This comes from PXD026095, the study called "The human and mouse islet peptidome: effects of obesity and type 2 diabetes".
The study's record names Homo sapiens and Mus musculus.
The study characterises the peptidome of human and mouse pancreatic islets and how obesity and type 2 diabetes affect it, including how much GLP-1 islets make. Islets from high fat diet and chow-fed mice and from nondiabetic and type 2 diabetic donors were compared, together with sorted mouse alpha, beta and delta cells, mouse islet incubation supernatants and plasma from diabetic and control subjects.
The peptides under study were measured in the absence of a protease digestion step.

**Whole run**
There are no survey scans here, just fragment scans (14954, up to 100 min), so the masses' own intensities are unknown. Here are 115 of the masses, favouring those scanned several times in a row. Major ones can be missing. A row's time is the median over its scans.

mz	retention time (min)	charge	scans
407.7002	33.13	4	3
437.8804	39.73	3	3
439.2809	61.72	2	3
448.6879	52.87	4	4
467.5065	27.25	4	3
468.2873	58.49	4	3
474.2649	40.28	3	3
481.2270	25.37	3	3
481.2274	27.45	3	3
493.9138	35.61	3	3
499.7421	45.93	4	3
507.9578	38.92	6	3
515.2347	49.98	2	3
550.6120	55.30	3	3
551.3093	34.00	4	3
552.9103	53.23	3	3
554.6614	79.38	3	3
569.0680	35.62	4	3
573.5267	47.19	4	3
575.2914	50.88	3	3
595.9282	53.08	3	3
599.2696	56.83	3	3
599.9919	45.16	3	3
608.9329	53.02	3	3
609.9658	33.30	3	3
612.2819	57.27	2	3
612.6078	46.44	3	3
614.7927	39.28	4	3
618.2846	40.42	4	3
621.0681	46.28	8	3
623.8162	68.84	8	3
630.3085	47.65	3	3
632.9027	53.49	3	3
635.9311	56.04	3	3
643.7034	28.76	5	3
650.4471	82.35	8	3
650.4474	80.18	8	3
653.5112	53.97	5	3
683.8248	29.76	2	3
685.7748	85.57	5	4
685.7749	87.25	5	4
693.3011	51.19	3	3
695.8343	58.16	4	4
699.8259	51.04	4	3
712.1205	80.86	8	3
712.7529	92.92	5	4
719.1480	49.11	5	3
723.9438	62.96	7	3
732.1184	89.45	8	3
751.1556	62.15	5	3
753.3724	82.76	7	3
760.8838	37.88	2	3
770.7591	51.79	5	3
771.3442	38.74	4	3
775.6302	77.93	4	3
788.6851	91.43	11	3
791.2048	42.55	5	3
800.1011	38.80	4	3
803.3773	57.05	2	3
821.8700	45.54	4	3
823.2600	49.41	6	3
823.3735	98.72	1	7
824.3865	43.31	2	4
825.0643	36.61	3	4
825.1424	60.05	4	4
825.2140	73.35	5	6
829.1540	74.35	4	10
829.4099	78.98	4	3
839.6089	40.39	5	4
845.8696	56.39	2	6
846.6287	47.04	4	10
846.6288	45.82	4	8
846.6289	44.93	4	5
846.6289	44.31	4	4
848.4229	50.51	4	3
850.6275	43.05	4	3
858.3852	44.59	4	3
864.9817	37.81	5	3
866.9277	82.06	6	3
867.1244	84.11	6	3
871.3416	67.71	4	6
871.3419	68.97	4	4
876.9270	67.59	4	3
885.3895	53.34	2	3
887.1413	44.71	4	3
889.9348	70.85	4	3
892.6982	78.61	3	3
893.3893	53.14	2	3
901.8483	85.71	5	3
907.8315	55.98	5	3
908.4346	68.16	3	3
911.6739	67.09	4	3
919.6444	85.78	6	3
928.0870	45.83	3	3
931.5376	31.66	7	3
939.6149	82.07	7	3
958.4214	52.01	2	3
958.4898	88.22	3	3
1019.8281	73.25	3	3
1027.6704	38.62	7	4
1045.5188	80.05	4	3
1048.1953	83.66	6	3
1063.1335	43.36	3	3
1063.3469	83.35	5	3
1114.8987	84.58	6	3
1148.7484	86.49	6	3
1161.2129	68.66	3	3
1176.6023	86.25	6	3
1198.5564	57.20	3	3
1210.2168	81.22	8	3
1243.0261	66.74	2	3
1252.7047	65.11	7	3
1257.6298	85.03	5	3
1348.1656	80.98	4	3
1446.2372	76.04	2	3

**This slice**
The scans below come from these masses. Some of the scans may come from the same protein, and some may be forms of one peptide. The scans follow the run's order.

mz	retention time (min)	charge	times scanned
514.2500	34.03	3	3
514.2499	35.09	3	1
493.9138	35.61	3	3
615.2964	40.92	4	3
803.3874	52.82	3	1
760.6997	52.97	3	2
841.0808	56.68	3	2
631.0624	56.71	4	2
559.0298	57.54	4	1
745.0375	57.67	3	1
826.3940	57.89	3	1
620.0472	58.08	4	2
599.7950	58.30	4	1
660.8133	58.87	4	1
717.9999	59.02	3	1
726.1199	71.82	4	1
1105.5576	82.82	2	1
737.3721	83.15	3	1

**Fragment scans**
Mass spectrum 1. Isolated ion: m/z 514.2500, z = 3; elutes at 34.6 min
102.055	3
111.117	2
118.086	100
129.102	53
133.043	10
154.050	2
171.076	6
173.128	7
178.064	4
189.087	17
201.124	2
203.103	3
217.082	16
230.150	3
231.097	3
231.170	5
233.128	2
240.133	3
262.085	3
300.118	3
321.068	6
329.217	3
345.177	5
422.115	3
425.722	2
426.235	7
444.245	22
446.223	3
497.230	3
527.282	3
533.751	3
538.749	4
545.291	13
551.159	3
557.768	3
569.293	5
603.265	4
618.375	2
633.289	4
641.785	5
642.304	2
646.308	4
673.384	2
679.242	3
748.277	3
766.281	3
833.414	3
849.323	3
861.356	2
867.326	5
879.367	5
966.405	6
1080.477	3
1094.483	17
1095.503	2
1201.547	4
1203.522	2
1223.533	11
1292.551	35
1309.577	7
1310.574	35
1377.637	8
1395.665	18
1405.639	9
Matched peaks:
- 118.086: y1 +V
- 231.170: y2 +L
- 217.082: b2 +SE
- 345.177: b3 +K
- 444.245: b4 +V
- 545.291: b5 +T
- 673.384: b6 +K
- 833.414: b7 +C[Carbamidomethyl]
- 497.230: b8²⁺ +C[Carbamidomethyl]
- 1094.483: b9 +T
- 1223.533: b10 +E
- 1310.574: b11 +S
- 1080.477: y9-NH3
- 426.235: b4-H2O
- 527.282: b5-H2O
- 538.749: b9-H2O²⁺
- 603.265: b10-H2O²⁺
- 1292.551: b11-H2O
- 1405.639: b12-H2O
- 189.087: a2
- 173.128: VT-CO internal
- 201.124: VT internal
- 203.103: TE-CO internal
- 230.150: TK internal
- 231.097: TE internal
- 262.085: C[Carbamidomethyl]T internal
- 321.068: C[Carbamidomethyl]C[Carbamidomethyl] internal
- 329.217: KVT internal
- 422.115: C[Carbamidomethyl]C[Carbamidomethyl]T internal
- 551.159: C[Carbamidomethyl]C[Carbamidomethyl]TE internal
- 102.055: immonium E
- 133.043: immonium C(cam)
Likeliest peptide: SEKVTKC[Carbamidomethyl]C[Carbamidomethyl]TESLV 0.99
Source protein: Albumin (ALB, P02769, Bos taurus), a common contaminant

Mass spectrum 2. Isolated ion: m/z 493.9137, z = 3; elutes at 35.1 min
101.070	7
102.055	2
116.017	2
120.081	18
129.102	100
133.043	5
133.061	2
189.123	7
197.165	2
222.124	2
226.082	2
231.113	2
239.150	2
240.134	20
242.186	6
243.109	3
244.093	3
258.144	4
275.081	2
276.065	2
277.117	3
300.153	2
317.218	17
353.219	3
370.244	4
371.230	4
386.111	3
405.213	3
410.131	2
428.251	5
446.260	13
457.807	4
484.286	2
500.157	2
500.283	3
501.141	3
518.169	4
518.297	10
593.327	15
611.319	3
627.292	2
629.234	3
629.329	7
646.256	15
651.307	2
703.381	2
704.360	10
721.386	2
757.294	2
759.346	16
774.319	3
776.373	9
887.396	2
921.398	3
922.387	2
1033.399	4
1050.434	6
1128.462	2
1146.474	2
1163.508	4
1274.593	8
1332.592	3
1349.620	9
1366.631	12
Matched peaks:
- 189.123: y2 +LG
- 317.218: y3 +K
- 446.260: y4 +E
- 593.327: y5 +F
- 721.386: y6 +Q
- 1366.631: y11
- 242.186: b2 +IK
- 370.244: b3 +Q
- 484.286: b4 +N
- 759.346: b6 +C[Carbamidomethyl]D
- 887.396: b7 +Q
- 1163.508: b9 +FE
- 428.251: y4-H2O
- 703.381: y6-H2O
- 704.360: y6-NH3
- 1349.620: y11-NH3
- 353.219: b3-NH3
- 627.292: b5-NH3
- 371.230: EKL internal
- 405.213: FEK internal
- 518.297: FEKL internal
- 101.070: immonium Q
- 102.055: immonium E
- 120.081: immonium F
- 133.043: immonium C(cam)
Likeliest peptide: IKQNC[Carbamidomethyl]DQFEKLG 0.99
Source protein: Albumin (ALB, P02769, Bos taurus), a common contaminant

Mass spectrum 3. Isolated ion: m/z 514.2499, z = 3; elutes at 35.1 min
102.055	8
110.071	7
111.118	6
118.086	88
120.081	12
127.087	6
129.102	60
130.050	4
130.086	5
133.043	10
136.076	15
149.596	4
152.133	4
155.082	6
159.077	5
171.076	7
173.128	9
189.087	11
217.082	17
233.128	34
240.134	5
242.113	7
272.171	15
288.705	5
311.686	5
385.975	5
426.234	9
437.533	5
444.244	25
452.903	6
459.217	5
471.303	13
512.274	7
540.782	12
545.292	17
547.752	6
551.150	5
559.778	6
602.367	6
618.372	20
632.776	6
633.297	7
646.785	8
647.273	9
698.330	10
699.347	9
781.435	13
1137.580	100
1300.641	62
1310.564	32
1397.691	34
The same precursor as scan 1. Shared peaks include that scan's b2, b4, b5, b11 and y1.
Matched peaks:
- 118.086: y1 +V
- 217.082: b2 +SE
- 444.244: b4 +KV
- 545.292: b5 +T
- 547.752: b9²⁺
- 1310.564: b11 +ES
- 426.234: b4-H2O
- 646.785: b11-H2O²⁺
- 647.273: b11-NH3²⁺
- 189.087: a2
- 102.055: immonium E
- 133.043: immonium C(cam)
Likeliest peptide: SEKVTKC[Carbamidomethyl]C[Carbamidomethyl]TESLV 0.99
Source protein: Albumin (ALB, P02769, Bos taurus), a common contaminant

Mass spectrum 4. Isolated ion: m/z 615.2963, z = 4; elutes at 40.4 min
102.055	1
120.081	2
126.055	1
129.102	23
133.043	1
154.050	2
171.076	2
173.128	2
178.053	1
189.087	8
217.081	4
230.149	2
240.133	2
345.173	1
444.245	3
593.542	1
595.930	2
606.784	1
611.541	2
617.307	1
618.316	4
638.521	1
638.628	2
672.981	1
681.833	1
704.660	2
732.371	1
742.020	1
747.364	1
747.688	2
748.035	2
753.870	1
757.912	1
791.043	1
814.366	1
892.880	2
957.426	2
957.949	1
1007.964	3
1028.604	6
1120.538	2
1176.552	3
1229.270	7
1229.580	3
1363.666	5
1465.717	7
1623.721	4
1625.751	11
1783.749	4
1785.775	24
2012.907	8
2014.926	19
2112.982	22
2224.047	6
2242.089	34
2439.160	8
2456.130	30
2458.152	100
Against scan 1, this peptide measures about 917.43 Da heavier. The peaks in common include scan 1's b2, b3 and b4.
Matched peaks:
- 618.316: y10²⁺
- 1465.717: y12 +TE
- 1625.751: y13 +C[Carbamidomethyl]
- 1785.775: y14 +C[Carbamidomethyl]
- 595.930: y14³⁺
- 957.426: y15²⁺ +K
- 638.628: y15³⁺
- 2014.926: y16 +T
- 1007.964: y16²⁺
- 2242.089: y18 +KV
- 748.035: y18³⁺
- 791.043: y19³⁺ +E
- 217.081: b2 +SE
- 345.173: b3 +K
- 444.245: b4 +V
- 2224.047: y18-H2O
- 189.087: a2
- 1229.580: p²⁺
- 2458.152: p
- 102.055: immonium E
- 120.081: immonium F
- 133.043: immonium C(cam)
Likeliest peptide: SEKVTKC[Carbamidomethyl]C[Carbamidomethyl]TESLVNRRPC[Carbamidomethyl]FS 0.90
Source protein: Albumin (ALB, P02769, Bos taurus), a common contaminant

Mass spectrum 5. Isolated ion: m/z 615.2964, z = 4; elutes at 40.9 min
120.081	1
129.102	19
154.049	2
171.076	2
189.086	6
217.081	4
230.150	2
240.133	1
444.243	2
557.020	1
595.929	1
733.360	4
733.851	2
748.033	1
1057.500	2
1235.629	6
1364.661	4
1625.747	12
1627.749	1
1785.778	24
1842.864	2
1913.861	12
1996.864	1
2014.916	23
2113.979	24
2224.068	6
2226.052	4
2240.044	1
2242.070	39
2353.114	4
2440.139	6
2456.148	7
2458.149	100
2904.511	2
Same precursor as scan 4. Shared peaks include scan 4's b2, b4, y13, y14, y14³⁺, y16, y18 and y18³⁺.
Matched peaks:
- 1235.629: y10
- 1364.661: y11 +E
- 733.360: y12²⁺ +T
- 1625.747: y13 +C[Carbamidomethyl]
- 1785.778: y14 +C[Carbamidomethyl]
- 595.929: y14³⁺
- 1913.861: y15 +K
- 2014.916: y16 +T
- 2113.979: y17 +V
- 1057.500: y17²⁺
- 2242.070: y18 +K
- 748.033: y18³⁺
- 217.081: b2 +SE
- 444.243: b4 +KV
- 2353.114: b19
- 2224.068: y18-H2O
- 189.086: a2
- 2458.149: p
- 230.150: TK internal
- 120.081: immonium F
Likeliest peptide: SEKVTKC[Carbamidomethyl]C[Carbamidomethyl]TESLVNRRPC[Carbamidomethyl]FS 0.99
Source protein: Albumin (ALB, P02769, Bos taurus), a common contaminant

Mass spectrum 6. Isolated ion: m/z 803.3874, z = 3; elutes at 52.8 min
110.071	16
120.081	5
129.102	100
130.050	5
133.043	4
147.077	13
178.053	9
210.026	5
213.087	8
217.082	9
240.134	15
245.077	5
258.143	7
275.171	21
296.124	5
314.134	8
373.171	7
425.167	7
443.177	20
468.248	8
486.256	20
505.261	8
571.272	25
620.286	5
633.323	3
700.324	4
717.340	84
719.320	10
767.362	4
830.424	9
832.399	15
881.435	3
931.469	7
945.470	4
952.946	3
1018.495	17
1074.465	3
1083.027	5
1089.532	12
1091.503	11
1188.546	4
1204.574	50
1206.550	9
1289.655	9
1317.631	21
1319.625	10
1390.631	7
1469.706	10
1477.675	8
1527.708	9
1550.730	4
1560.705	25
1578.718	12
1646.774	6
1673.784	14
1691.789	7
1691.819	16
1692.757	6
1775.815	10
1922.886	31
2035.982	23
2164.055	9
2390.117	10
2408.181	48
Matched peaks:
- 147.077: y1 +Q
- 275.171: y2 +K
- 505.261: y4 +TE
- 620.286: y5 +D
- 717.340: y6 +P
- 830.424: y7 +L
- 931.469: y8 +T
- 1091.503: y9 +C[Carbamidomethyl]
- 1319.625: y11 +DI
- 1390.631: y12 +A
- 1527.708: y13 +H
- 1775.815: y15 +TF
- 1922.886: y16 +F
- 2035.982: y17 +L
- 2164.055: y18 +K
- 245.077: b2 +DE
- 373.171: b3 +K
- 486.256: b4 +L
- 633.323: b5 +F
- 881.435: b7 +TF
- 1018.495: b8 +H
- 1089.532: b9 +A
- 1204.574: b10 +D
- 1317.631: b11 +I
- 1477.675: b12 +C[Carbamidomethyl]
- 1578.718: b13 +T
- 1691.819: b14 +L
- 130.050: y1-NH3
- 258.143: y2-NH3
- 700.324: y6-NH3
- 1074.465: y9-NH3
- 952.946: y16-H2O²⁺
- 468.248: b4-H2O
- 1560.705: b13-H2O
- 1673.784: b14-H2O
- 217.082: a2
- 1289.655: a11
- 1550.730: a13
- 213.087: PD internal
- 296.124: PDT-H2O internal
- 314.134: PDT internal
- 443.177: PDTE internal
- 571.272: PDTEK internal
- 110.071: immonium H
- 120.081: immonium F
- 133.043: immonium C(cam)
Likeliest peptide: DEKLFTFHADIC[Carbamidomethyl]TLPDTEKQ 0.99
Source protein: Albumin (ALB, P02769, Bos taurus), a common contaminant

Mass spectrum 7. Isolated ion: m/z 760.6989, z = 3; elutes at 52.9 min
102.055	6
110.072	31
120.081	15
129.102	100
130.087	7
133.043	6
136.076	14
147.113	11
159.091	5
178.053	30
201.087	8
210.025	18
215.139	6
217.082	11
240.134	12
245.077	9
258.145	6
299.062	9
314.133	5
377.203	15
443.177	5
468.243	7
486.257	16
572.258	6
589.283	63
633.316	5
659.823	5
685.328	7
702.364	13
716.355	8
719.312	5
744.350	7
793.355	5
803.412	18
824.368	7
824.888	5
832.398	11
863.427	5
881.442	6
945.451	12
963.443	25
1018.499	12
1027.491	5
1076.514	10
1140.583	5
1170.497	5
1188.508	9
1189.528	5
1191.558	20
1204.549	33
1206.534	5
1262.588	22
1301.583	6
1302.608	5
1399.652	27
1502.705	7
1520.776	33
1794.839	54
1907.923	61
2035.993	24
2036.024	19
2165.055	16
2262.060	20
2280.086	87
Against scan 6, the neutral mass is about 128.07 Da lighter. Shared peaks include scan 6's b2, b4, b5, b7, b8 and b10. Shifted by that mass: that scan's y4 to 377.203 (y3 here), y6 to 589.283 (y5 here), y7 to 702.364 (y6 here), y8 to 803.412 (y7 here), y9 to 963.443 (y8 here).
Matched peaks:
- 147.113: y1 +K
- 377.203: y3 +TE
- 589.283: y5 +PD
- 702.364: y6 +L
- 803.412: y7 +T
- 963.443: y8 +C[Carbamidomethyl]
- 1191.558: y10 +DI
- 1262.588: y11 +A
- 1399.652: y12 +H
- 1794.839: y15 +FTF
- 1907.923: y16 +L
- 2036.024: y17 +K
- 2165.055: y18 +E
- 245.077: b2 +DE
- 486.257: b4 +KL
- 633.316: b5 +F
- 881.442: b7 +TF
- 1018.499: b8 +H
- 1204.549: b10 +AD
- 129.102: y1-H2O
- 130.087: y1-NH3
- 258.145: y2-H2O
- 572.258: y5-NH3
- 468.243: b4-H2O
- 716.355: b6-H2O
- 863.427: b7-H2O
- 217.082: a2
- 2280.086: p
- 215.139: TL internal
- 314.133: PDT internal
- 443.177: PDTE internal
- 102.055: immonium E
- 110.072: immonium H
- 120.081: immonium F
- 133.043: immonium C(cam)
Likeliest peptide: DEKLFTFHADIC[Carbamidomethyl]TLPDTEK 0.99
Source protein: Albumin (ALB, P02769, Bos taurus), a common contaminant

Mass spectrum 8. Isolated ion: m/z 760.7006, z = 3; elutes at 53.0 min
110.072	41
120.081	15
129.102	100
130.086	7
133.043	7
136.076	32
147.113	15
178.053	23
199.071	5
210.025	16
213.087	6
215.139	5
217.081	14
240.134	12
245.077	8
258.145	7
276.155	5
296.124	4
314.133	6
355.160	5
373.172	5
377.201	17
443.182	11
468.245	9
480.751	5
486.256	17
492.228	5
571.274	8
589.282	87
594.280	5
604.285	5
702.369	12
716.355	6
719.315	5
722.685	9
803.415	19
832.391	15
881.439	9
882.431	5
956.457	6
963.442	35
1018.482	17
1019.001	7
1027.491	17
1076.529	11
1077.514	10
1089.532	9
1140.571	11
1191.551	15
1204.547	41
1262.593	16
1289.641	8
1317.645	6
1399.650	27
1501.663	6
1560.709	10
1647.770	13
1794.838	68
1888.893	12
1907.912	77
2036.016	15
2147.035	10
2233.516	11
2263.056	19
The same precursor as scan 7 and at about the same time. Shared peaks include that scan's y7, y8, y10, y11, y12, y15, y16 and y17.
Matched peaks:
- 147.113: y1 +K
- 276.155: y2 +E
- 377.201: y3 +T
- 492.228: y4 +D
- 589.282: y5 +P
- 702.369: y6 +L
- 803.415: y7 +T
- 963.442: y8 +C[Carbamidomethyl]
- 1076.529: y9 +I
- 1191.551: y10 +D
- 1262.593: y11 +A
- 1399.650: y12 +H
- 1647.770: y14 +TF
- 1794.838: y15 +F
- 1907.912: y16 +L
- 2036.016: y17 +K
- 245.077: b2 +DE
- 373.172: b3 +K
- 486.256: b4 +L
- 881.439: b7 +FTF
- 1089.532: b9 +HA
- 1317.645: b11 +DI
- 129.102: y1-H2O
- 130.086: y1-NH3
- 258.145: y2-H2O
- 571.274: y5-H2O
- 2147.035: y18-H2O
- 355.160: b3-H2O
- 468.245: b4-H2O
- 716.355: b6-H2O
- 1560.709: b13-H2O
- 217.081: a2
- 213.087: PD internal
- 215.139: TL internal
- 296.124: PDT-H2O internal
- 314.133: PDT internal
- 110.072: immonium H
- 120.081: immonium F
- 133.043: immonium C(cam)
Likeliest peptide: DEKLFTFHADIC[Carbamidomethyl]TLPDTEK 0.99
Source protein: Albumin (ALB, P02769, Bos taurus), a common contaminant

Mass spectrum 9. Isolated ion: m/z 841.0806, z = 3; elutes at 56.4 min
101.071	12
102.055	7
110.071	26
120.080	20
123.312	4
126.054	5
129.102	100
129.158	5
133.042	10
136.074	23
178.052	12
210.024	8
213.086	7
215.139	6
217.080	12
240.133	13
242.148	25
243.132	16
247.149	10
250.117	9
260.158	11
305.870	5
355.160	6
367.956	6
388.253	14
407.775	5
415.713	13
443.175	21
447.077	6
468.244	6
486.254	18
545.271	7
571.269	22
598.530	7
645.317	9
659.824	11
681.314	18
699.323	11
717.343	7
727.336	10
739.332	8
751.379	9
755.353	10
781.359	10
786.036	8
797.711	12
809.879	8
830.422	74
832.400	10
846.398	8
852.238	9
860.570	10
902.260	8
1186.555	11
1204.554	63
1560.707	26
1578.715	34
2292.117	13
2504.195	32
Relative to scan 6, the neutral mass is about 113.08 Da heavier. The peaks in common include scan 6's b4, b10 and b13. Moved by the same mass: that scan's y1 to 260.158 (y2 here), y2 to 388.253 (y3 here), y6 to 830.422 (y7 here).
Matched peaks:
- 260.158: y2 +QI
- 388.253: y3 +K
- 830.422: y7
- 415.713: y7²⁺
- 486.254: b4
- 545.271: b9²⁺
- 1204.554: b10 +D
- 739.332: b12²⁺ +IC[Carbamidomethyl]
- 1578.715: b13 +T
- 846.398: b14²⁺ +L
- 242.148: y2-H2O
- 243.132: y2-NH3
- 355.160: b3-H2O
- 468.244: b4-H2O
- 717.343: b6-NH3
- 1186.555: b10-H2O
- 1560.707: b13-H2O
- 781.359: b13-NH3²⁺
- 217.080: a2
- 213.086: PD internal
- 215.139: TL internal
- 443.175: PDTE internal
- 571.269: PDTEK internal
- 699.323: PDTEKQ internal
- 101.071: immonium Q
- 102.055: immonium E
- 110.071: immonium H
- 120.080: immonium F
- 133.042: immonium C(cam)
Likeliest peptide: DEKLFTFHADIC[Carbamidomethyl]TLPDTEKQI 0.90
Source protein: Albumin (ALB, P02769, Bos taurus), a common contaminant

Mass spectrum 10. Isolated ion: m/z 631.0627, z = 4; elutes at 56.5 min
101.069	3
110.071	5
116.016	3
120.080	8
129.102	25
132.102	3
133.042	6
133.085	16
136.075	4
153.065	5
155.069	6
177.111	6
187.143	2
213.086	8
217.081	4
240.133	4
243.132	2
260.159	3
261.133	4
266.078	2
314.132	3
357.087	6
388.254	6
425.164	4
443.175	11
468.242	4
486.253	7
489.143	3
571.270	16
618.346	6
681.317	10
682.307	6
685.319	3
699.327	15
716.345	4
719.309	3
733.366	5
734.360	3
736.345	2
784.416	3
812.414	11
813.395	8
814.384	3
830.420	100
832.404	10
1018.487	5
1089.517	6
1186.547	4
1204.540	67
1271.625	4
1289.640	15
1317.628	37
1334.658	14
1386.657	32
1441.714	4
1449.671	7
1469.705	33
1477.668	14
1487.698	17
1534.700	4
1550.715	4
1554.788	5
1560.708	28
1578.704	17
Same neutral mass as scan 9, at another charge and at about the same time. Shared peaks include scan 9's b4, b10, b13, y2, y3 and y7.
Matched peaks:
- 132.102: y1 +I
- 260.159: y2 +Q
- 388.254: y3 +K
- 618.346: y5 +TE
- 733.366: y6 +D
- 830.420: y7 +P
- 486.253: b4
- 734.360: b6 +FT
- 1018.487: b8 +FH
- 1089.517: b9 +A
- 1204.540: b10 +D
- 1317.628: b11 +I
- 1477.668: b12 +C[Carbamidomethyl]
- 1578.704: b13 +T
- 243.132: y2-NH3
- 716.345: y6-NH3
- 812.414: y7-H2O
- 813.395: y7-NH3
- 468.242: b4-H2O
- 1186.547: b10-H2O
- 1560.708: b13-H2O
- 217.081: a2
- 1289.640: a11
- 1449.671: a12
- 1550.715: a13
- 213.086: PD internal
- 314.132: PDT internal
- 443.175: PDTE internal
- 571.270: PDTEK internal
- 699.327: PDTEKQ internal
- 101.069: immonium Q
- 110.071: immonium H
- 120.080: immonium F
- 133.042: immonium C(cam)
Likeliest peptide: DEKLFTFHADIC[Carbamidomethyl]TLPDTEKQI 0.99
Source protein: Albumin (ALB, P02769, Bos taurus), a common contaminant

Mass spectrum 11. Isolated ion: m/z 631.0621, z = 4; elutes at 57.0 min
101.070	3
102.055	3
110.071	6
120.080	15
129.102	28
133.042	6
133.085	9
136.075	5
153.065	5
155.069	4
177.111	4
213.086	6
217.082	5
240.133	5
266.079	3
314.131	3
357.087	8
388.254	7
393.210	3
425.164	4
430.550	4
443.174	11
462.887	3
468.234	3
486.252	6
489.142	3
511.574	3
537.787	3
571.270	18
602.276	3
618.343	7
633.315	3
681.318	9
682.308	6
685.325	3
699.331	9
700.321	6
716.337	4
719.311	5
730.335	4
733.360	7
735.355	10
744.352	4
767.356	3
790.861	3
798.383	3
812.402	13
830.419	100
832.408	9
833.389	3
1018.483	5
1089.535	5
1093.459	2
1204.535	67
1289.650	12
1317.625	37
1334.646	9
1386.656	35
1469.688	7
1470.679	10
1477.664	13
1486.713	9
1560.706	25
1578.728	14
Same neutral mass as scan 9, in a different charge state. The peaks in common include that scan's b4, b10, b13, y3 and y7.
Matched peaks:
- 388.254: y3 +KQI
- 618.343: y5 +TE
- 733.360: y6 +D
- 830.419: y7 +P
- 486.252: b4
- 633.315: b5 +F
- 1018.483: b8 +TFH
- 1089.535: b9 +A
- 1204.535: b10 +D
- 1317.625: b11 +I
- 1477.664: b12 +C[Carbamidomethyl]
- 1578.728: b13 +T
- 716.337: y6-NH3
- 812.402: y7-H2O
- 1486.713: y13-NH3
- 468.234: b4-H2O
- 730.335: b12-H2O²⁺
- 1560.706: b13-H2O
- 217.082: a2
- 1289.650: a11
- 213.086: PD internal
- 314.131: PDT internal
- 443.174: PDTE internal
- 571.270: PDTEK internal
- 101.070: immonium Q
- 102.055: immonium E
- 110.071: immonium H
- 120.080: immonium F
- 133.042: immonium C(cam)
Likeliest peptide: DEKLFTFHADIC[Carbamidomethyl]TLPDTEKQI 0.99
Source protein: Albumin (ALB, P02769, Bos taurus), a common contaminant

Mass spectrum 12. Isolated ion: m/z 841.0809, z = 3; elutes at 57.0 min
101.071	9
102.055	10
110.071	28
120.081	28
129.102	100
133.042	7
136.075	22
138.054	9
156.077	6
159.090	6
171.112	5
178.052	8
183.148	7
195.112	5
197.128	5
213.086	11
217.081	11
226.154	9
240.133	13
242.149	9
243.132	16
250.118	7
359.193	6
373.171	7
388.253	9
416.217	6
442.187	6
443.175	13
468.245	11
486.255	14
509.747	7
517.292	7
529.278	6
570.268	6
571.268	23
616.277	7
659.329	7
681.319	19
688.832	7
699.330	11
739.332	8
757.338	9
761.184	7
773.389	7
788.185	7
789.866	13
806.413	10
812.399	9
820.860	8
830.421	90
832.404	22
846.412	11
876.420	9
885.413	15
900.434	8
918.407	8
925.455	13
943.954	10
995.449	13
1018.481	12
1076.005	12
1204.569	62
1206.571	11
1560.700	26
Same neutral mass as scan 10, at another charge. Recurring here: that scan's b4, b8, y3 and y7.
Matched peaks:
- 388.253: y3 +KQI
- 517.292: y4 +E
- 830.421: y7 +PDT
- 373.171: b3 +DEK
- 486.255: b4 +L
- 1018.481: b8
- 509.747: b8²⁺
- 1204.569: b10 +AD
- 659.329: b11²⁺ +I
- 739.332: b12²⁺ +C[Carbamidomethyl]
- 789.866: b13²⁺ +T
- 846.412: b14²⁺ +L
- 242.149: y2-H2O
- 243.132: y2-NH3
- 812.399: y7-H2O
- 885.413: y15-H2O²⁺
- 468.245: b4-H2O
- 1560.700: b13-H2O
- 217.081: a2
- 213.086: PD internal
- 359.193: TEK internal
- 443.175: PDTE internal
- 571.268: PDTEK internal
- 699.330: PDTEKQ internal
- 101.071: immonium Q
- 102.055: immonium E
- 110.071: immonium H
- 120.081: immonium F
- 133.042: immonium C(cam)
Likeliest peptide: DEKLFTFHADIC[Carbamidomethyl]TLPDTEKQI 0.99
Source protein: Albumin (ALB, P02769, Bos taurus), a common contaminant

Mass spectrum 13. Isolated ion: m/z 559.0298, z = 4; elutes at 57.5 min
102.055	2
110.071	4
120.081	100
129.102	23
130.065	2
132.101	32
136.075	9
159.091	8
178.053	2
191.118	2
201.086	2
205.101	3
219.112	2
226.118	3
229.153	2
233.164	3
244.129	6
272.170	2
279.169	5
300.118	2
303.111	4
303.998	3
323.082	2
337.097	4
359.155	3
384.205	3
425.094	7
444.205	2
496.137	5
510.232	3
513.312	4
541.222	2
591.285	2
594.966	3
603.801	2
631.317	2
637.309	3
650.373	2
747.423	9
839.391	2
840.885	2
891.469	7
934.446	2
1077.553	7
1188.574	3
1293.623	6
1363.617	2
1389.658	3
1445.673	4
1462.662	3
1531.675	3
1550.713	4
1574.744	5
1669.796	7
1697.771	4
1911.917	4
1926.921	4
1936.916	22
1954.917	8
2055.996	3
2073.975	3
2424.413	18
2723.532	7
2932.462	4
Matched peaks:
- 132.101: y1 +L
- 279.169: y2 +F
- 244.129: b2 +KD
- 631.317: b5 +VC[Carbamidomethyl]K
- 1550.713: b13
- 1697.771: b14 +F
- 934.446: b16²⁺ +LG
- 1954.917: b17 +S
- 226.118: b2-H2O
- 510.232: b8-NH3²⁺
- 1462.662: b12-NH3
- 840.885: b14-NH3²⁺
- 1936.916: b17-H2O
- 1669.796: a14
- 1926.921: a17
- 191.118: AF-CO internal
- 201.086: EA internal
- 219.112: AF internal
- 444.205: EAKD internal
- 102.055: immonium E
- 120.081: immonium F
- 136.075: immonium Y
Likeliest peptide: KDVC[Carbamidomethyl]KNYQEAKDAFLGSFL 0.90
Source protein: Albumin (ALB, P02769, Bos taurus), a common contaminant

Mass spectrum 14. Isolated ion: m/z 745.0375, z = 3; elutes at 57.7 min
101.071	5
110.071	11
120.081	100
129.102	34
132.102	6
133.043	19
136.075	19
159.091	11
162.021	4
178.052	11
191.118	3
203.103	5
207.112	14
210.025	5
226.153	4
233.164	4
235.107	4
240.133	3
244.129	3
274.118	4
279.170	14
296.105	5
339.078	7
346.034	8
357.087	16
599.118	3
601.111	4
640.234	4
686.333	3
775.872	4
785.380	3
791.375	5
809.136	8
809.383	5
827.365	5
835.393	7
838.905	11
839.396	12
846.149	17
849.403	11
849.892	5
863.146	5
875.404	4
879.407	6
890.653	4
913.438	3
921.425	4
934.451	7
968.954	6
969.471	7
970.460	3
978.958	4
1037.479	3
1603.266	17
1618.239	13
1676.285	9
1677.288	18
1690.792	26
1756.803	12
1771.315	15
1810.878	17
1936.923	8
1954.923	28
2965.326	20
The same neutral mass as scan 13, in a different charge state and at about the same time. Shared peaks include that scan's b2, b16²⁺, b17, y1 and y2.
Matched peaks:
- 132.102: y1 +L
- 279.170: y2 +F
- 244.129: b2 +KD
- 775.872: b13²⁺
- 849.403: b14²⁺ +F
- 1810.878: b15 +L
- 934.451: b16²⁺ +G
- 1954.923: b17 +S
- 1936.923: b17-H2O
- 968.954: b17-H2O²⁺
- 101.071: immonium Q
- 120.081: immonium F
- 133.043: immonium C(cam)
- 136.075: immonium Y
Likeliest peptide: KDVC[Carbamidomethyl]KNYQEAKDAFLGSFL 0.90
Source protein: Albumin (ALB, P02769, Bos taurus), a common contaminant

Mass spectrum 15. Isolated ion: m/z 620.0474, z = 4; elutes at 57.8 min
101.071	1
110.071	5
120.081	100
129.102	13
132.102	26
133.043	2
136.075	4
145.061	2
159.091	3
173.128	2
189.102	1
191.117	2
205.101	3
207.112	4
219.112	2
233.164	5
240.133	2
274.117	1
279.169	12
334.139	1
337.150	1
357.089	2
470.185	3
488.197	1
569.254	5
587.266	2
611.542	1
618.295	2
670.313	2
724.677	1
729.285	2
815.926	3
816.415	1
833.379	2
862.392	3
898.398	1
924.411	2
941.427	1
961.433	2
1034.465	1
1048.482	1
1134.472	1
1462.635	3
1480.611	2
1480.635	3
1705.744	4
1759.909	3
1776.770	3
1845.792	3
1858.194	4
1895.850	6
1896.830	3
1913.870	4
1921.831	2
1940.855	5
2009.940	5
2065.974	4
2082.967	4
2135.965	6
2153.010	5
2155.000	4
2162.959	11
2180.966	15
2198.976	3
Against scan 14, this peptide measures about 244.07 Da heavier. Recurring here: that scan's y1 and y2. Moved by the same mass: that scan's b2 to 488.197 (b4 here).
Matched peaks:
- 132.102: y1 +L
- 279.169: y2 +F
- 488.197: b4
- 587.266: b5 +V
- 1480.635: b12
- 470.185: b4-H2O
- 569.254: b5-H2O
- 729.285: b6-H2O
- 1462.635: b12-H2O
- 1705.744: b14-H2O
- 1776.770: b15-H2O
- 145.061: GS internal
- 191.117: AF-CO internal
- 219.112: AF internal
- 334.139: DAF internal
- 101.071: immonium Q
- 120.081: immonium F
- 133.043: immonium C(cam)
- 136.075: immonium Y
Likeliest peptide: EDKDVC[Carbamidomethyl]KNYQEAKDAFLGSFL 0.90
Source protein: Albumin (ALB, P02769, Bos taurus), a common contaminant

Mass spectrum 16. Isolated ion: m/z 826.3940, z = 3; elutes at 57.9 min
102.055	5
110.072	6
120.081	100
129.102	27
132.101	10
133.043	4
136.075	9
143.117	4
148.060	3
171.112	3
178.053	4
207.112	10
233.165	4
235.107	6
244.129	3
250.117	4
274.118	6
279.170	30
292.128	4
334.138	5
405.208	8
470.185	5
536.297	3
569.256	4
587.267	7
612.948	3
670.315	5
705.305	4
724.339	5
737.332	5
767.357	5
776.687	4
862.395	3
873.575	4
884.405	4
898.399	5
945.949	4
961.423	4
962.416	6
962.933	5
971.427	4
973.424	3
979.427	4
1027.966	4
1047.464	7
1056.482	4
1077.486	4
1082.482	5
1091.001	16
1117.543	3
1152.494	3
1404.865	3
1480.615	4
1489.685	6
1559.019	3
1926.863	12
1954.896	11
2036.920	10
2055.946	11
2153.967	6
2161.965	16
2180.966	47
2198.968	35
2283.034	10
The same neutral mass as scan 15, at another charge and at about the same time. Shared peaks include that scan's b5, b12, y1 and y2.
Matched peaks:
- 132.101: y1 +L
- 279.170: y2 +F
- 536.297: y5 +LGS
- 945.949: y16²⁺
- 587.267: b5
- 1152.494: b9
- 705.305: b11²⁺ +QE
- 1480.615: b12 +A
- 862.395: b14²⁺ +KD
- 971.427: b16²⁺ +AF
- 1027.966: b17²⁺ +L
- 1056.482: b18²⁺ +G
- 2198.968: b19 +S
- 405.208: y4-H2O
- 470.185: b4-H2O
- 569.256: b5-H2O
- 962.416: b16-H2O²⁺
- 962.933: b16-NH3²⁺
- 2036.920: b17-H2O
- 1047.464: b18-H2O²⁺
- 2180.966: b19-H2O
- 1091.001: b19-H2O²⁺
- 102.055: a1
- 143.117: LG-CO internal
- 171.112: LG internal
- 207.112: SF-CO internal
- 235.107: SF internal
- 244.129: DK internal
- 292.128: YQ internal
- 334.138: DAF internal
- 120.081: immonium F
- 133.043: immonium C(cam)
- 136.075: immonium Y
Likeliest peptide: EDKDVC[Carbamidomethyl]KNYQEAKDAFLGSFL 0.99
Source protein: Albumin (ALB, P02769, Bos taurus), a common contaminant

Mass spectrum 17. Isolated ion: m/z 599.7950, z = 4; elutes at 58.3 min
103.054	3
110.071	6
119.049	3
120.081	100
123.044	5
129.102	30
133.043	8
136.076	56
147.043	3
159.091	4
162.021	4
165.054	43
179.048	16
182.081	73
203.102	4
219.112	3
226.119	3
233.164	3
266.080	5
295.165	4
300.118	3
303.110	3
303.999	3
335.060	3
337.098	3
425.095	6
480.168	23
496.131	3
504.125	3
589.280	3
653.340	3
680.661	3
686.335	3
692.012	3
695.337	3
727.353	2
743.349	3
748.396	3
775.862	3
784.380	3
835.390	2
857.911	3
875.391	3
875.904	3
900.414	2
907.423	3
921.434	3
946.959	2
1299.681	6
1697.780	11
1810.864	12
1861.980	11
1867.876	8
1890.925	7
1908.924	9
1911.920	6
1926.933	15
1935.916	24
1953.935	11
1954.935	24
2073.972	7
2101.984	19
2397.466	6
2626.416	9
Compared with scan 14, the neutral mass is about 163.06 Da heavier. The peaks in common include scan 14's b13²⁺, b15 and b17. Shifted by that mass: scan 14's y1 to 295.165 (y2 here).
Matched peaks:
- 182.081: y1 +Y
- 295.165: y2 +L
- 775.862: b13²⁺
- 1697.780: b14 +F
- 1810.864: b15 +L
- 1867.876: b16 +G
- 1954.935: b17 +S
- 2101.984: b18 +F
- 226.119: b2-H2O
- 727.353: b6-H2O
- 1926.933: a17
- 219.112: AF internal
- 120.081: immonium F
- 133.043: immonium C(cam)
- 136.076: immonium Y
Likeliest peptide: KDVC[Carbamidomethyl]KNYQEAKDAFLGSFLY 0.90
Source protein: Albumin (ALB, P02769, Bos taurus), a common contaminant

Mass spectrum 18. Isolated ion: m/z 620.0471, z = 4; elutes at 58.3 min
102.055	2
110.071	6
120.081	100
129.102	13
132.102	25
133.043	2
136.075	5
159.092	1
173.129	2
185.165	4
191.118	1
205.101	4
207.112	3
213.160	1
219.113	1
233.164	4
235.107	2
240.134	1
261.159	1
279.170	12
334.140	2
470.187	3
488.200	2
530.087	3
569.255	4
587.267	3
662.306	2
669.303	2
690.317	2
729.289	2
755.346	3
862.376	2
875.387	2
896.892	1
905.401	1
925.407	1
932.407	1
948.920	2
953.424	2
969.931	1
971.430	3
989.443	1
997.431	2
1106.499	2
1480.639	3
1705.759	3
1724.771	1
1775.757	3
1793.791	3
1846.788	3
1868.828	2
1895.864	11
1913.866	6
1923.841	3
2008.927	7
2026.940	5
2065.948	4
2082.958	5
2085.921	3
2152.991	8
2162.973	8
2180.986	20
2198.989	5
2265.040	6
The same neutral mass as scan 16, in a different charge state and at about the same time. Shared peaks include that scan's b5, b12, b14²⁺, b16²⁺, b19, y1 and y2.
Matched peaks:
- 132.102: y1 +L
- 279.170: y2 +F
- 488.200: b4
- 587.267: b5 +V
- 875.387: b7 +C[Carbamidomethyl]K
- 989.443: b8 +N
- 1480.639: b12
- 862.376: b14²⁺ +KD
- 971.430: b16²⁺ +AF
- 2198.989: b19 +LGS
- 261.159: y2-H2O
- 470.187: b4-H2O
- 569.255: b5-H2O
- 729.289: b6-H2O
- 1705.759: b14-H2O
- 1923.841: b16-H2O
- 2180.986: b19-H2O
- 102.055: a1
- 191.118: AF-CO internal
- 207.112: SF-CO internal
- 219.113: AF internal
- 235.107: SF internal
- 334.140: DAF internal
- 120.081: immonium F
- 133.043: immonium C(cam)
- 136.075: immonium Y
Likeliest peptide: EDKDVC[Carbamidomethyl]KNYQEAKDAFLGSFL 0.90
Source protein: Albumin (ALB, P02769, Bos taurus), a common contaminant

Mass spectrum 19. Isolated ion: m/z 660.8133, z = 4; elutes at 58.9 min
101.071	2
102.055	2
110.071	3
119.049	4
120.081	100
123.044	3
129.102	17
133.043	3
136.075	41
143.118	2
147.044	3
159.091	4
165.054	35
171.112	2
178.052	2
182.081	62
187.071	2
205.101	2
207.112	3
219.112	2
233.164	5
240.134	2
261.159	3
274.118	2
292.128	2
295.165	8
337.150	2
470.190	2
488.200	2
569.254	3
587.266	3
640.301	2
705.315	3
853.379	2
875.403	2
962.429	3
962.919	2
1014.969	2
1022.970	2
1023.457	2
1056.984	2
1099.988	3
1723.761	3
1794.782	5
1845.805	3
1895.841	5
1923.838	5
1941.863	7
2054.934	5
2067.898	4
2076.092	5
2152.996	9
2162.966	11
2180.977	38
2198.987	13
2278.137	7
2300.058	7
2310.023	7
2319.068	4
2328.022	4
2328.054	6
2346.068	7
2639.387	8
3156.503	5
Against scan 15, the neutral mass is about 163.06 Da heavier. Recurring here: scan 15's b4 and b5. Moved by the same mass: scan 15's y1 to 295.165 (y2 here).
Matched peaks:
- 182.081: y1 +Y
- 295.165: y2 +L
- 2152.996: y18
- 488.200: b4
- 587.266: b5 +V
- 875.403: b7 +C[Carbamidomethyl]K
- 705.315: b11²⁺
- 1723.761: b14 +AKD
- 1794.782: b15 +A
- 1941.863: b16 +F
- 2054.934: b17 +L
- 2198.987: b19 +GS
- 1099.988: b19²⁺
- 2346.068: b20 +F
- 470.190: b4-H2O
- 569.254: b5-H2O
- 853.379: b14-H2O²⁺
- 1923.838: b16-H2O
- 962.429: b16-H2O²⁺
- 962.919: b16-NH3²⁺
- 2180.977: b19-H2O
- 2328.054: b20-H2O
- 102.055: a1
- 143.118: LG-CO internal
- 171.112: LG internal
- 187.071: DA internal
- 219.112: AF internal
- 233.164: FL-CO internal
- 261.159: FL internal
- 292.128: YQ internal
- 101.071: immonium Q
- 120.081: immonium F
- 133.043: immonium C(cam)
- 136.075: immonium Y
Likeliest peptide: EDKDVC[Carbamidomethyl]KNYQEAKDAFLGSFLY 0.99
Source protein: Albumin (ALB, P02769, Bos taurus), a common contaminant

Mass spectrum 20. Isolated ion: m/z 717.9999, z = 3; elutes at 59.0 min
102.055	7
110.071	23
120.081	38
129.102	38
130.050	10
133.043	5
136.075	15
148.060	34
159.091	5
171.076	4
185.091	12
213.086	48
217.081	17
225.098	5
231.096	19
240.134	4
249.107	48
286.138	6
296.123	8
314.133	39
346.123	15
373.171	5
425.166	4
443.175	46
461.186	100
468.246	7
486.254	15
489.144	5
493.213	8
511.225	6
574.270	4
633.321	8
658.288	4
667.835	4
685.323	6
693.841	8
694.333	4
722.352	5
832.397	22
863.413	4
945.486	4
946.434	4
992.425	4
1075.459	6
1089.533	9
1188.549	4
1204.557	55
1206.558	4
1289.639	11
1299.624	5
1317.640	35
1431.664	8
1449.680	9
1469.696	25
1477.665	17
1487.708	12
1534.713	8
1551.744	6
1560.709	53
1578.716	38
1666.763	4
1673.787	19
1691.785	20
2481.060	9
Compared with scan 7, the neutral mass is about 128.10 Da lighter. Shared peaks include that scan's b4, b5 and b10. Shifted by that mass: scan 7's y3 to 249.107 (y2 here), y5 to 461.186 (y4 here), y6 to 574.270 (y5 here).
Matched peaks:
- 148.060: y1 +E
- 249.107: y2 +T
- 461.186: y4 +PD
- 574.270: y5 +L
- 373.171: b3 +DEK
- 486.254: b4 +L
- 633.321: b5 +F
- 1089.533: b9
- 1204.557: b10 +D
- 1317.640: b11 +I
- 1477.665: b12 +C[Carbamidomethyl]
- 1578.716: b13 +T
- 130.050: y1-H2O
- 231.096: y2-H2O
- 346.123: y3-H2O
- 443.175: y4-H2O
- 468.246: b4-H2O
- 1299.624: b11-H2O
- 1560.709: b13-H2O
- 1673.787: b14-H2O
- 217.081: a2
- 1289.639: a11
- 1449.680: a12
- 185.091: PD-CO internal
- 213.086: PD internal
- 296.123: PDT-H2O internal
- 314.133: PDT internal
- 102.055: immonium E
- 110.071: immonium H
- 120.081: immonium F
- 133.043: immonium C(cam)
Likeliest peptide: DEKLFTFHADIC[Carbamidomethyl]TLPDTE 0.99
Source protein: Albumin (ALB, P02769, Bos taurus), a common contaminant

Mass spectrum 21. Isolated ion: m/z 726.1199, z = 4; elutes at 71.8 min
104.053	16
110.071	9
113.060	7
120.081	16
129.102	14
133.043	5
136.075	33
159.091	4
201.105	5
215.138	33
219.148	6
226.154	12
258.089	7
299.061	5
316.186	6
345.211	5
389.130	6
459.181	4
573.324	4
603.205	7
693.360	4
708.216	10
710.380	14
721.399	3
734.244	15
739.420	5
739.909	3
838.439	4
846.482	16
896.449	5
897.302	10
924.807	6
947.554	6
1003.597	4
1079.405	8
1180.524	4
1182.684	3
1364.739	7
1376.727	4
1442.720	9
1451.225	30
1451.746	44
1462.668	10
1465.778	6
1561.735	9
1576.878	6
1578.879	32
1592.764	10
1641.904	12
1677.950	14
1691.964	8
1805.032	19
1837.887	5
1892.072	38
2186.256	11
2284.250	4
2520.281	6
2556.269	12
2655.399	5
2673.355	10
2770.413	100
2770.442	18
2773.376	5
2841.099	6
Matched peaks:
- 215.138: y2 +PV
- 316.186: y3 +T
- 573.324: y5 +EK
- 710.380: y6 +H
- 1465.778: y12
- 1578.879: y13 +L
- 1691.964: y14 +I
- 846.482: y14²⁺
- 1805.032: y15 +L
- 1892.072: y16 +S
- 838.439: y21³⁺
- 2673.355: y22 +C[Carbamidomethyl]
- 2770.413: y23 +P
- 389.130: b3 +MPC[Carbamidomethyl]
- 734.244: b6 +TED
- 897.302: b7 +Y
- 896.449: b22³⁺
- 693.360: y6-NH3
- 2655.399: y22-H2O
- 1376.727: y23-H2O²⁺
- 1079.405: b9-H2O
- 201.105: a2
- 1451.225: p²⁺
- 258.089: PC[Carbamidomethyl] internal
- 603.205: PC[Carbamidomethyl]TED internal
- 104.053: immonium M
- 110.071: immonium H
- 133.043: immonium C(cam)
- 136.075: immonium Y
Likeliest peptide: MPC[Carbamidomethyl]TEDYLSLILNRLC[Carbamidomethyl]VLHEKTPV 0.99
Source protein: Albumin (ALB, P02769, Bos taurus), a common contaminant

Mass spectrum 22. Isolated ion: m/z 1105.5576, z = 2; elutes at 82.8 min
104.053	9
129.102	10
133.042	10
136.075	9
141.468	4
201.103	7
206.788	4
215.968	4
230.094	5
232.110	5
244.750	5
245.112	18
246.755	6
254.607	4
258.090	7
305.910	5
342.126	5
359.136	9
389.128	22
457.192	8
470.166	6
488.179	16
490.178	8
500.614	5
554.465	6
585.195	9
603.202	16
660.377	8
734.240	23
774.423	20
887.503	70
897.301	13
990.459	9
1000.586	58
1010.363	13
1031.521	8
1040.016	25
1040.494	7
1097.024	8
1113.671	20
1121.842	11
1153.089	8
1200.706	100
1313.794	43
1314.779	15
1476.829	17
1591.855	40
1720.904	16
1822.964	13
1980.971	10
Relative to scan 21, the neutral mass is about 691.35 Da lighter. Shared peaks include that scan's b3, b6 and b7. Shifted by that mass: scan 21's y12 to 774.423 (y6 here), y15 to 1113.671 (y9 here), y16 to 1200.706 (y10 here).
Matched peaks:
- 660.377: y5
- 774.423: y6 +N
- 887.503: y7 +L
- 1000.586: y8 +I
- 1113.671: y9 +L
- 1200.706: y10 +S
- 1313.794: y11 +L
- 1476.829: y12 +Y
- 1591.855: y13 +D
- 1720.904: y14 +E
- 389.128: b3 +MPC[Carbamidomethyl]
- 490.178: b4 +T
- 734.240: b6 +ED
- 897.301: b7 +Y
- 990.459: b16²⁺
- 1040.016: b17²⁺ +V
- 1031.521: y17-NH3²⁺
- 201.103: a2
- 1097.024: p-NH3²⁺
- 230.094: PC[Carbamidomethyl]-CO internal
- 258.090: PC[Carbamidomethyl] internal
- 359.136: PC[Carbamidomethyl]T internal
- 488.179: PC[Carbamidomethyl]TE internal
- 603.202: PC[Carbamidomethyl]TED internal
- 104.053: immonium M
- 133.042: immonium C(cam)
- 136.075: immonium Y
Likeliest peptide: MPC[Carbamidomethyl]TEDYLSLILNRLC[Carbamidomethyl]VL 0.99
Source protein: Albumin (ALB, P02769, Bos taurus), a common contaminant

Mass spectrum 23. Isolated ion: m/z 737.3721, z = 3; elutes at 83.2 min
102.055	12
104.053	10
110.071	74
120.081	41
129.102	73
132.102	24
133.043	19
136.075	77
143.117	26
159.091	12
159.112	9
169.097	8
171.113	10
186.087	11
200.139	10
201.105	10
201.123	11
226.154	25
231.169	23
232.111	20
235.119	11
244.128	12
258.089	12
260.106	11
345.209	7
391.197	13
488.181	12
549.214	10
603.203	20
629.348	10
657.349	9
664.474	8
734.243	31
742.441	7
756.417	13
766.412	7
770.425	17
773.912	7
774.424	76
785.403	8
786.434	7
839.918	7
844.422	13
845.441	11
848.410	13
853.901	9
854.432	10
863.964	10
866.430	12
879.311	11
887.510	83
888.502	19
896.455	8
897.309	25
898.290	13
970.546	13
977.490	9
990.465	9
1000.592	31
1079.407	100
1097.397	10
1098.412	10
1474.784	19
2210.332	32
Same neutral mass as scan 22, in a different charge state and at about the same time. Recurring here: that scan's b6, b7, b16²⁺, y6, y7 and y8.
Matched peaks:
- 132.102: y1 +L
- 231.169: y2 +V
- 391.197: y3 +C[Carbamidomethyl]
- 774.424: y6 +NRL
- 887.510: y7 +L
- 1000.592: y8 +I
- 734.243: b6
- 897.309: b7 +Y
- 853.901: b14²⁺
- 990.465: b16²⁺ +LC[Carbamidomethyl]
- 1079.407: b9-H2O
- 201.105: a2
- 201.123: LS internal
- 232.111: C[Carbamidomethyl]V-CO internal
- 258.089: PC[Carbamidomethyl] internal
- 260.106: C[Carbamidomethyl]V internal
- 488.181: PC[Carbamidomethyl]TE internal
- 603.203: PC[Carbamidomethyl]TED internal
- 102.055: immonium E
- 104.053: immonium M
- 133.043: immonium C(cam)
- 136.075: immonium Y
Likeliest peptide: MPC[Carbamidomethyl]TEDYLSLILNRLC[Carbamidomethyl]VL 0.99
Source protein: Albumin (ALB, P02769, Bos taurus), a common contaminant

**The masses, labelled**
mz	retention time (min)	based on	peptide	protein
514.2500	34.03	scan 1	SEKVTKC[Carbamidomethyl]C[Carbamidomethyl]TESLV	ALB of Bos taurus, a contaminant
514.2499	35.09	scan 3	SEKVTKC[Carbamidomethyl]C[Carbamidomethyl]TESLV	ALB of Bos taurus, a contaminant
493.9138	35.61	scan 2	IKQNC[Carbamidomethyl]DQFEKLG	ALB of Bos taurus, a contaminant
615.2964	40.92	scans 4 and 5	SEKVTKC[Carbamidomethyl]C[Carbamidomethyl]TESLVNRRPC[Carbamidomethyl]FS	ALB of Bos taurus, a contaminant
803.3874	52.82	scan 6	DEKLFTFHADIC[Carbamidomethyl]TLPDTEKQ	ALB of Bos taurus, a contaminant
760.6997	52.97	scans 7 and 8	DEKLFTFHADIC[Carbamidomethyl]TLPDTEK	ALB of Bos taurus, a contaminant
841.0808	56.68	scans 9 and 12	DEKLFTFHADIC[Carbamidomethyl]TLPDTEKQI	ALB of Bos taurus, a contaminant
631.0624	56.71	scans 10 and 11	DEKLFTFHADIC[Carbamidomethyl]TLPDTEKQI	ALB of Bos taurus, a contaminant
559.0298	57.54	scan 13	KDVC[Carbamidomethyl]KNYQEAKDAFLGSFL	ALB of Bos taurus, a contaminant
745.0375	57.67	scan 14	KDVC[Carbamidomethyl]KNYQEAKDAFLGSFL	ALB of Bos taurus, a contaminant
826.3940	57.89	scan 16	EDKDVC[Carbamidomethyl]KNYQEAKDAFLGSFL	ALB of Bos taurus, a contaminant
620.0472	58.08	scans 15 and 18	EDKDVC[Carbamidomethyl]KNYQEAKDAFLGSFL	ALB of Bos taurus, a contaminant
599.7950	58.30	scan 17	KDVC[Carbamidomethyl]KNYQEAKDAFLGSFLY	ALB of Bos taurus, a contaminant
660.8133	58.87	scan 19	EDKDVC[Carbamidomethyl]KNYQEAKDAFLGSFLY	ALB of Bos taurus, a contaminant
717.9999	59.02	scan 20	DEKLFTFHADIC[Carbamidomethyl]TLPDTE	ALB of Bos taurus, a contaminant
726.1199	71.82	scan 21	MPC[Carbamidomethyl]TEDYLSLILNRLC[Carbamidomethyl]VLHEKTPV	ALB of Bos taurus, a contaminant
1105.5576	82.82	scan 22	MPC[Carbamidomethyl]TEDYLSLILNRLC[Carbamidomethyl]VL	ALB of Bos taurus, a contaminant
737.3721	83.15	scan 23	MPC[Carbamidomethyl]TEDYLSLILNRLC[Carbamidomethyl]VL	ALB of Bos taurus, a contaminant

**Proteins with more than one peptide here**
- Scans 1, 2, 3, 4, 5, 6, 7, 8, 9, 10, 11, 12, 13, 14, 15, 16, 17, 18, 19, 20, 21, 22 and 23: 13 peptides of Albumin (ALB, P02769, Bos taurus), a common contaminant. These scans cover residues 334-355, 411-422, 469-512 and 526-546 of its 607 residues.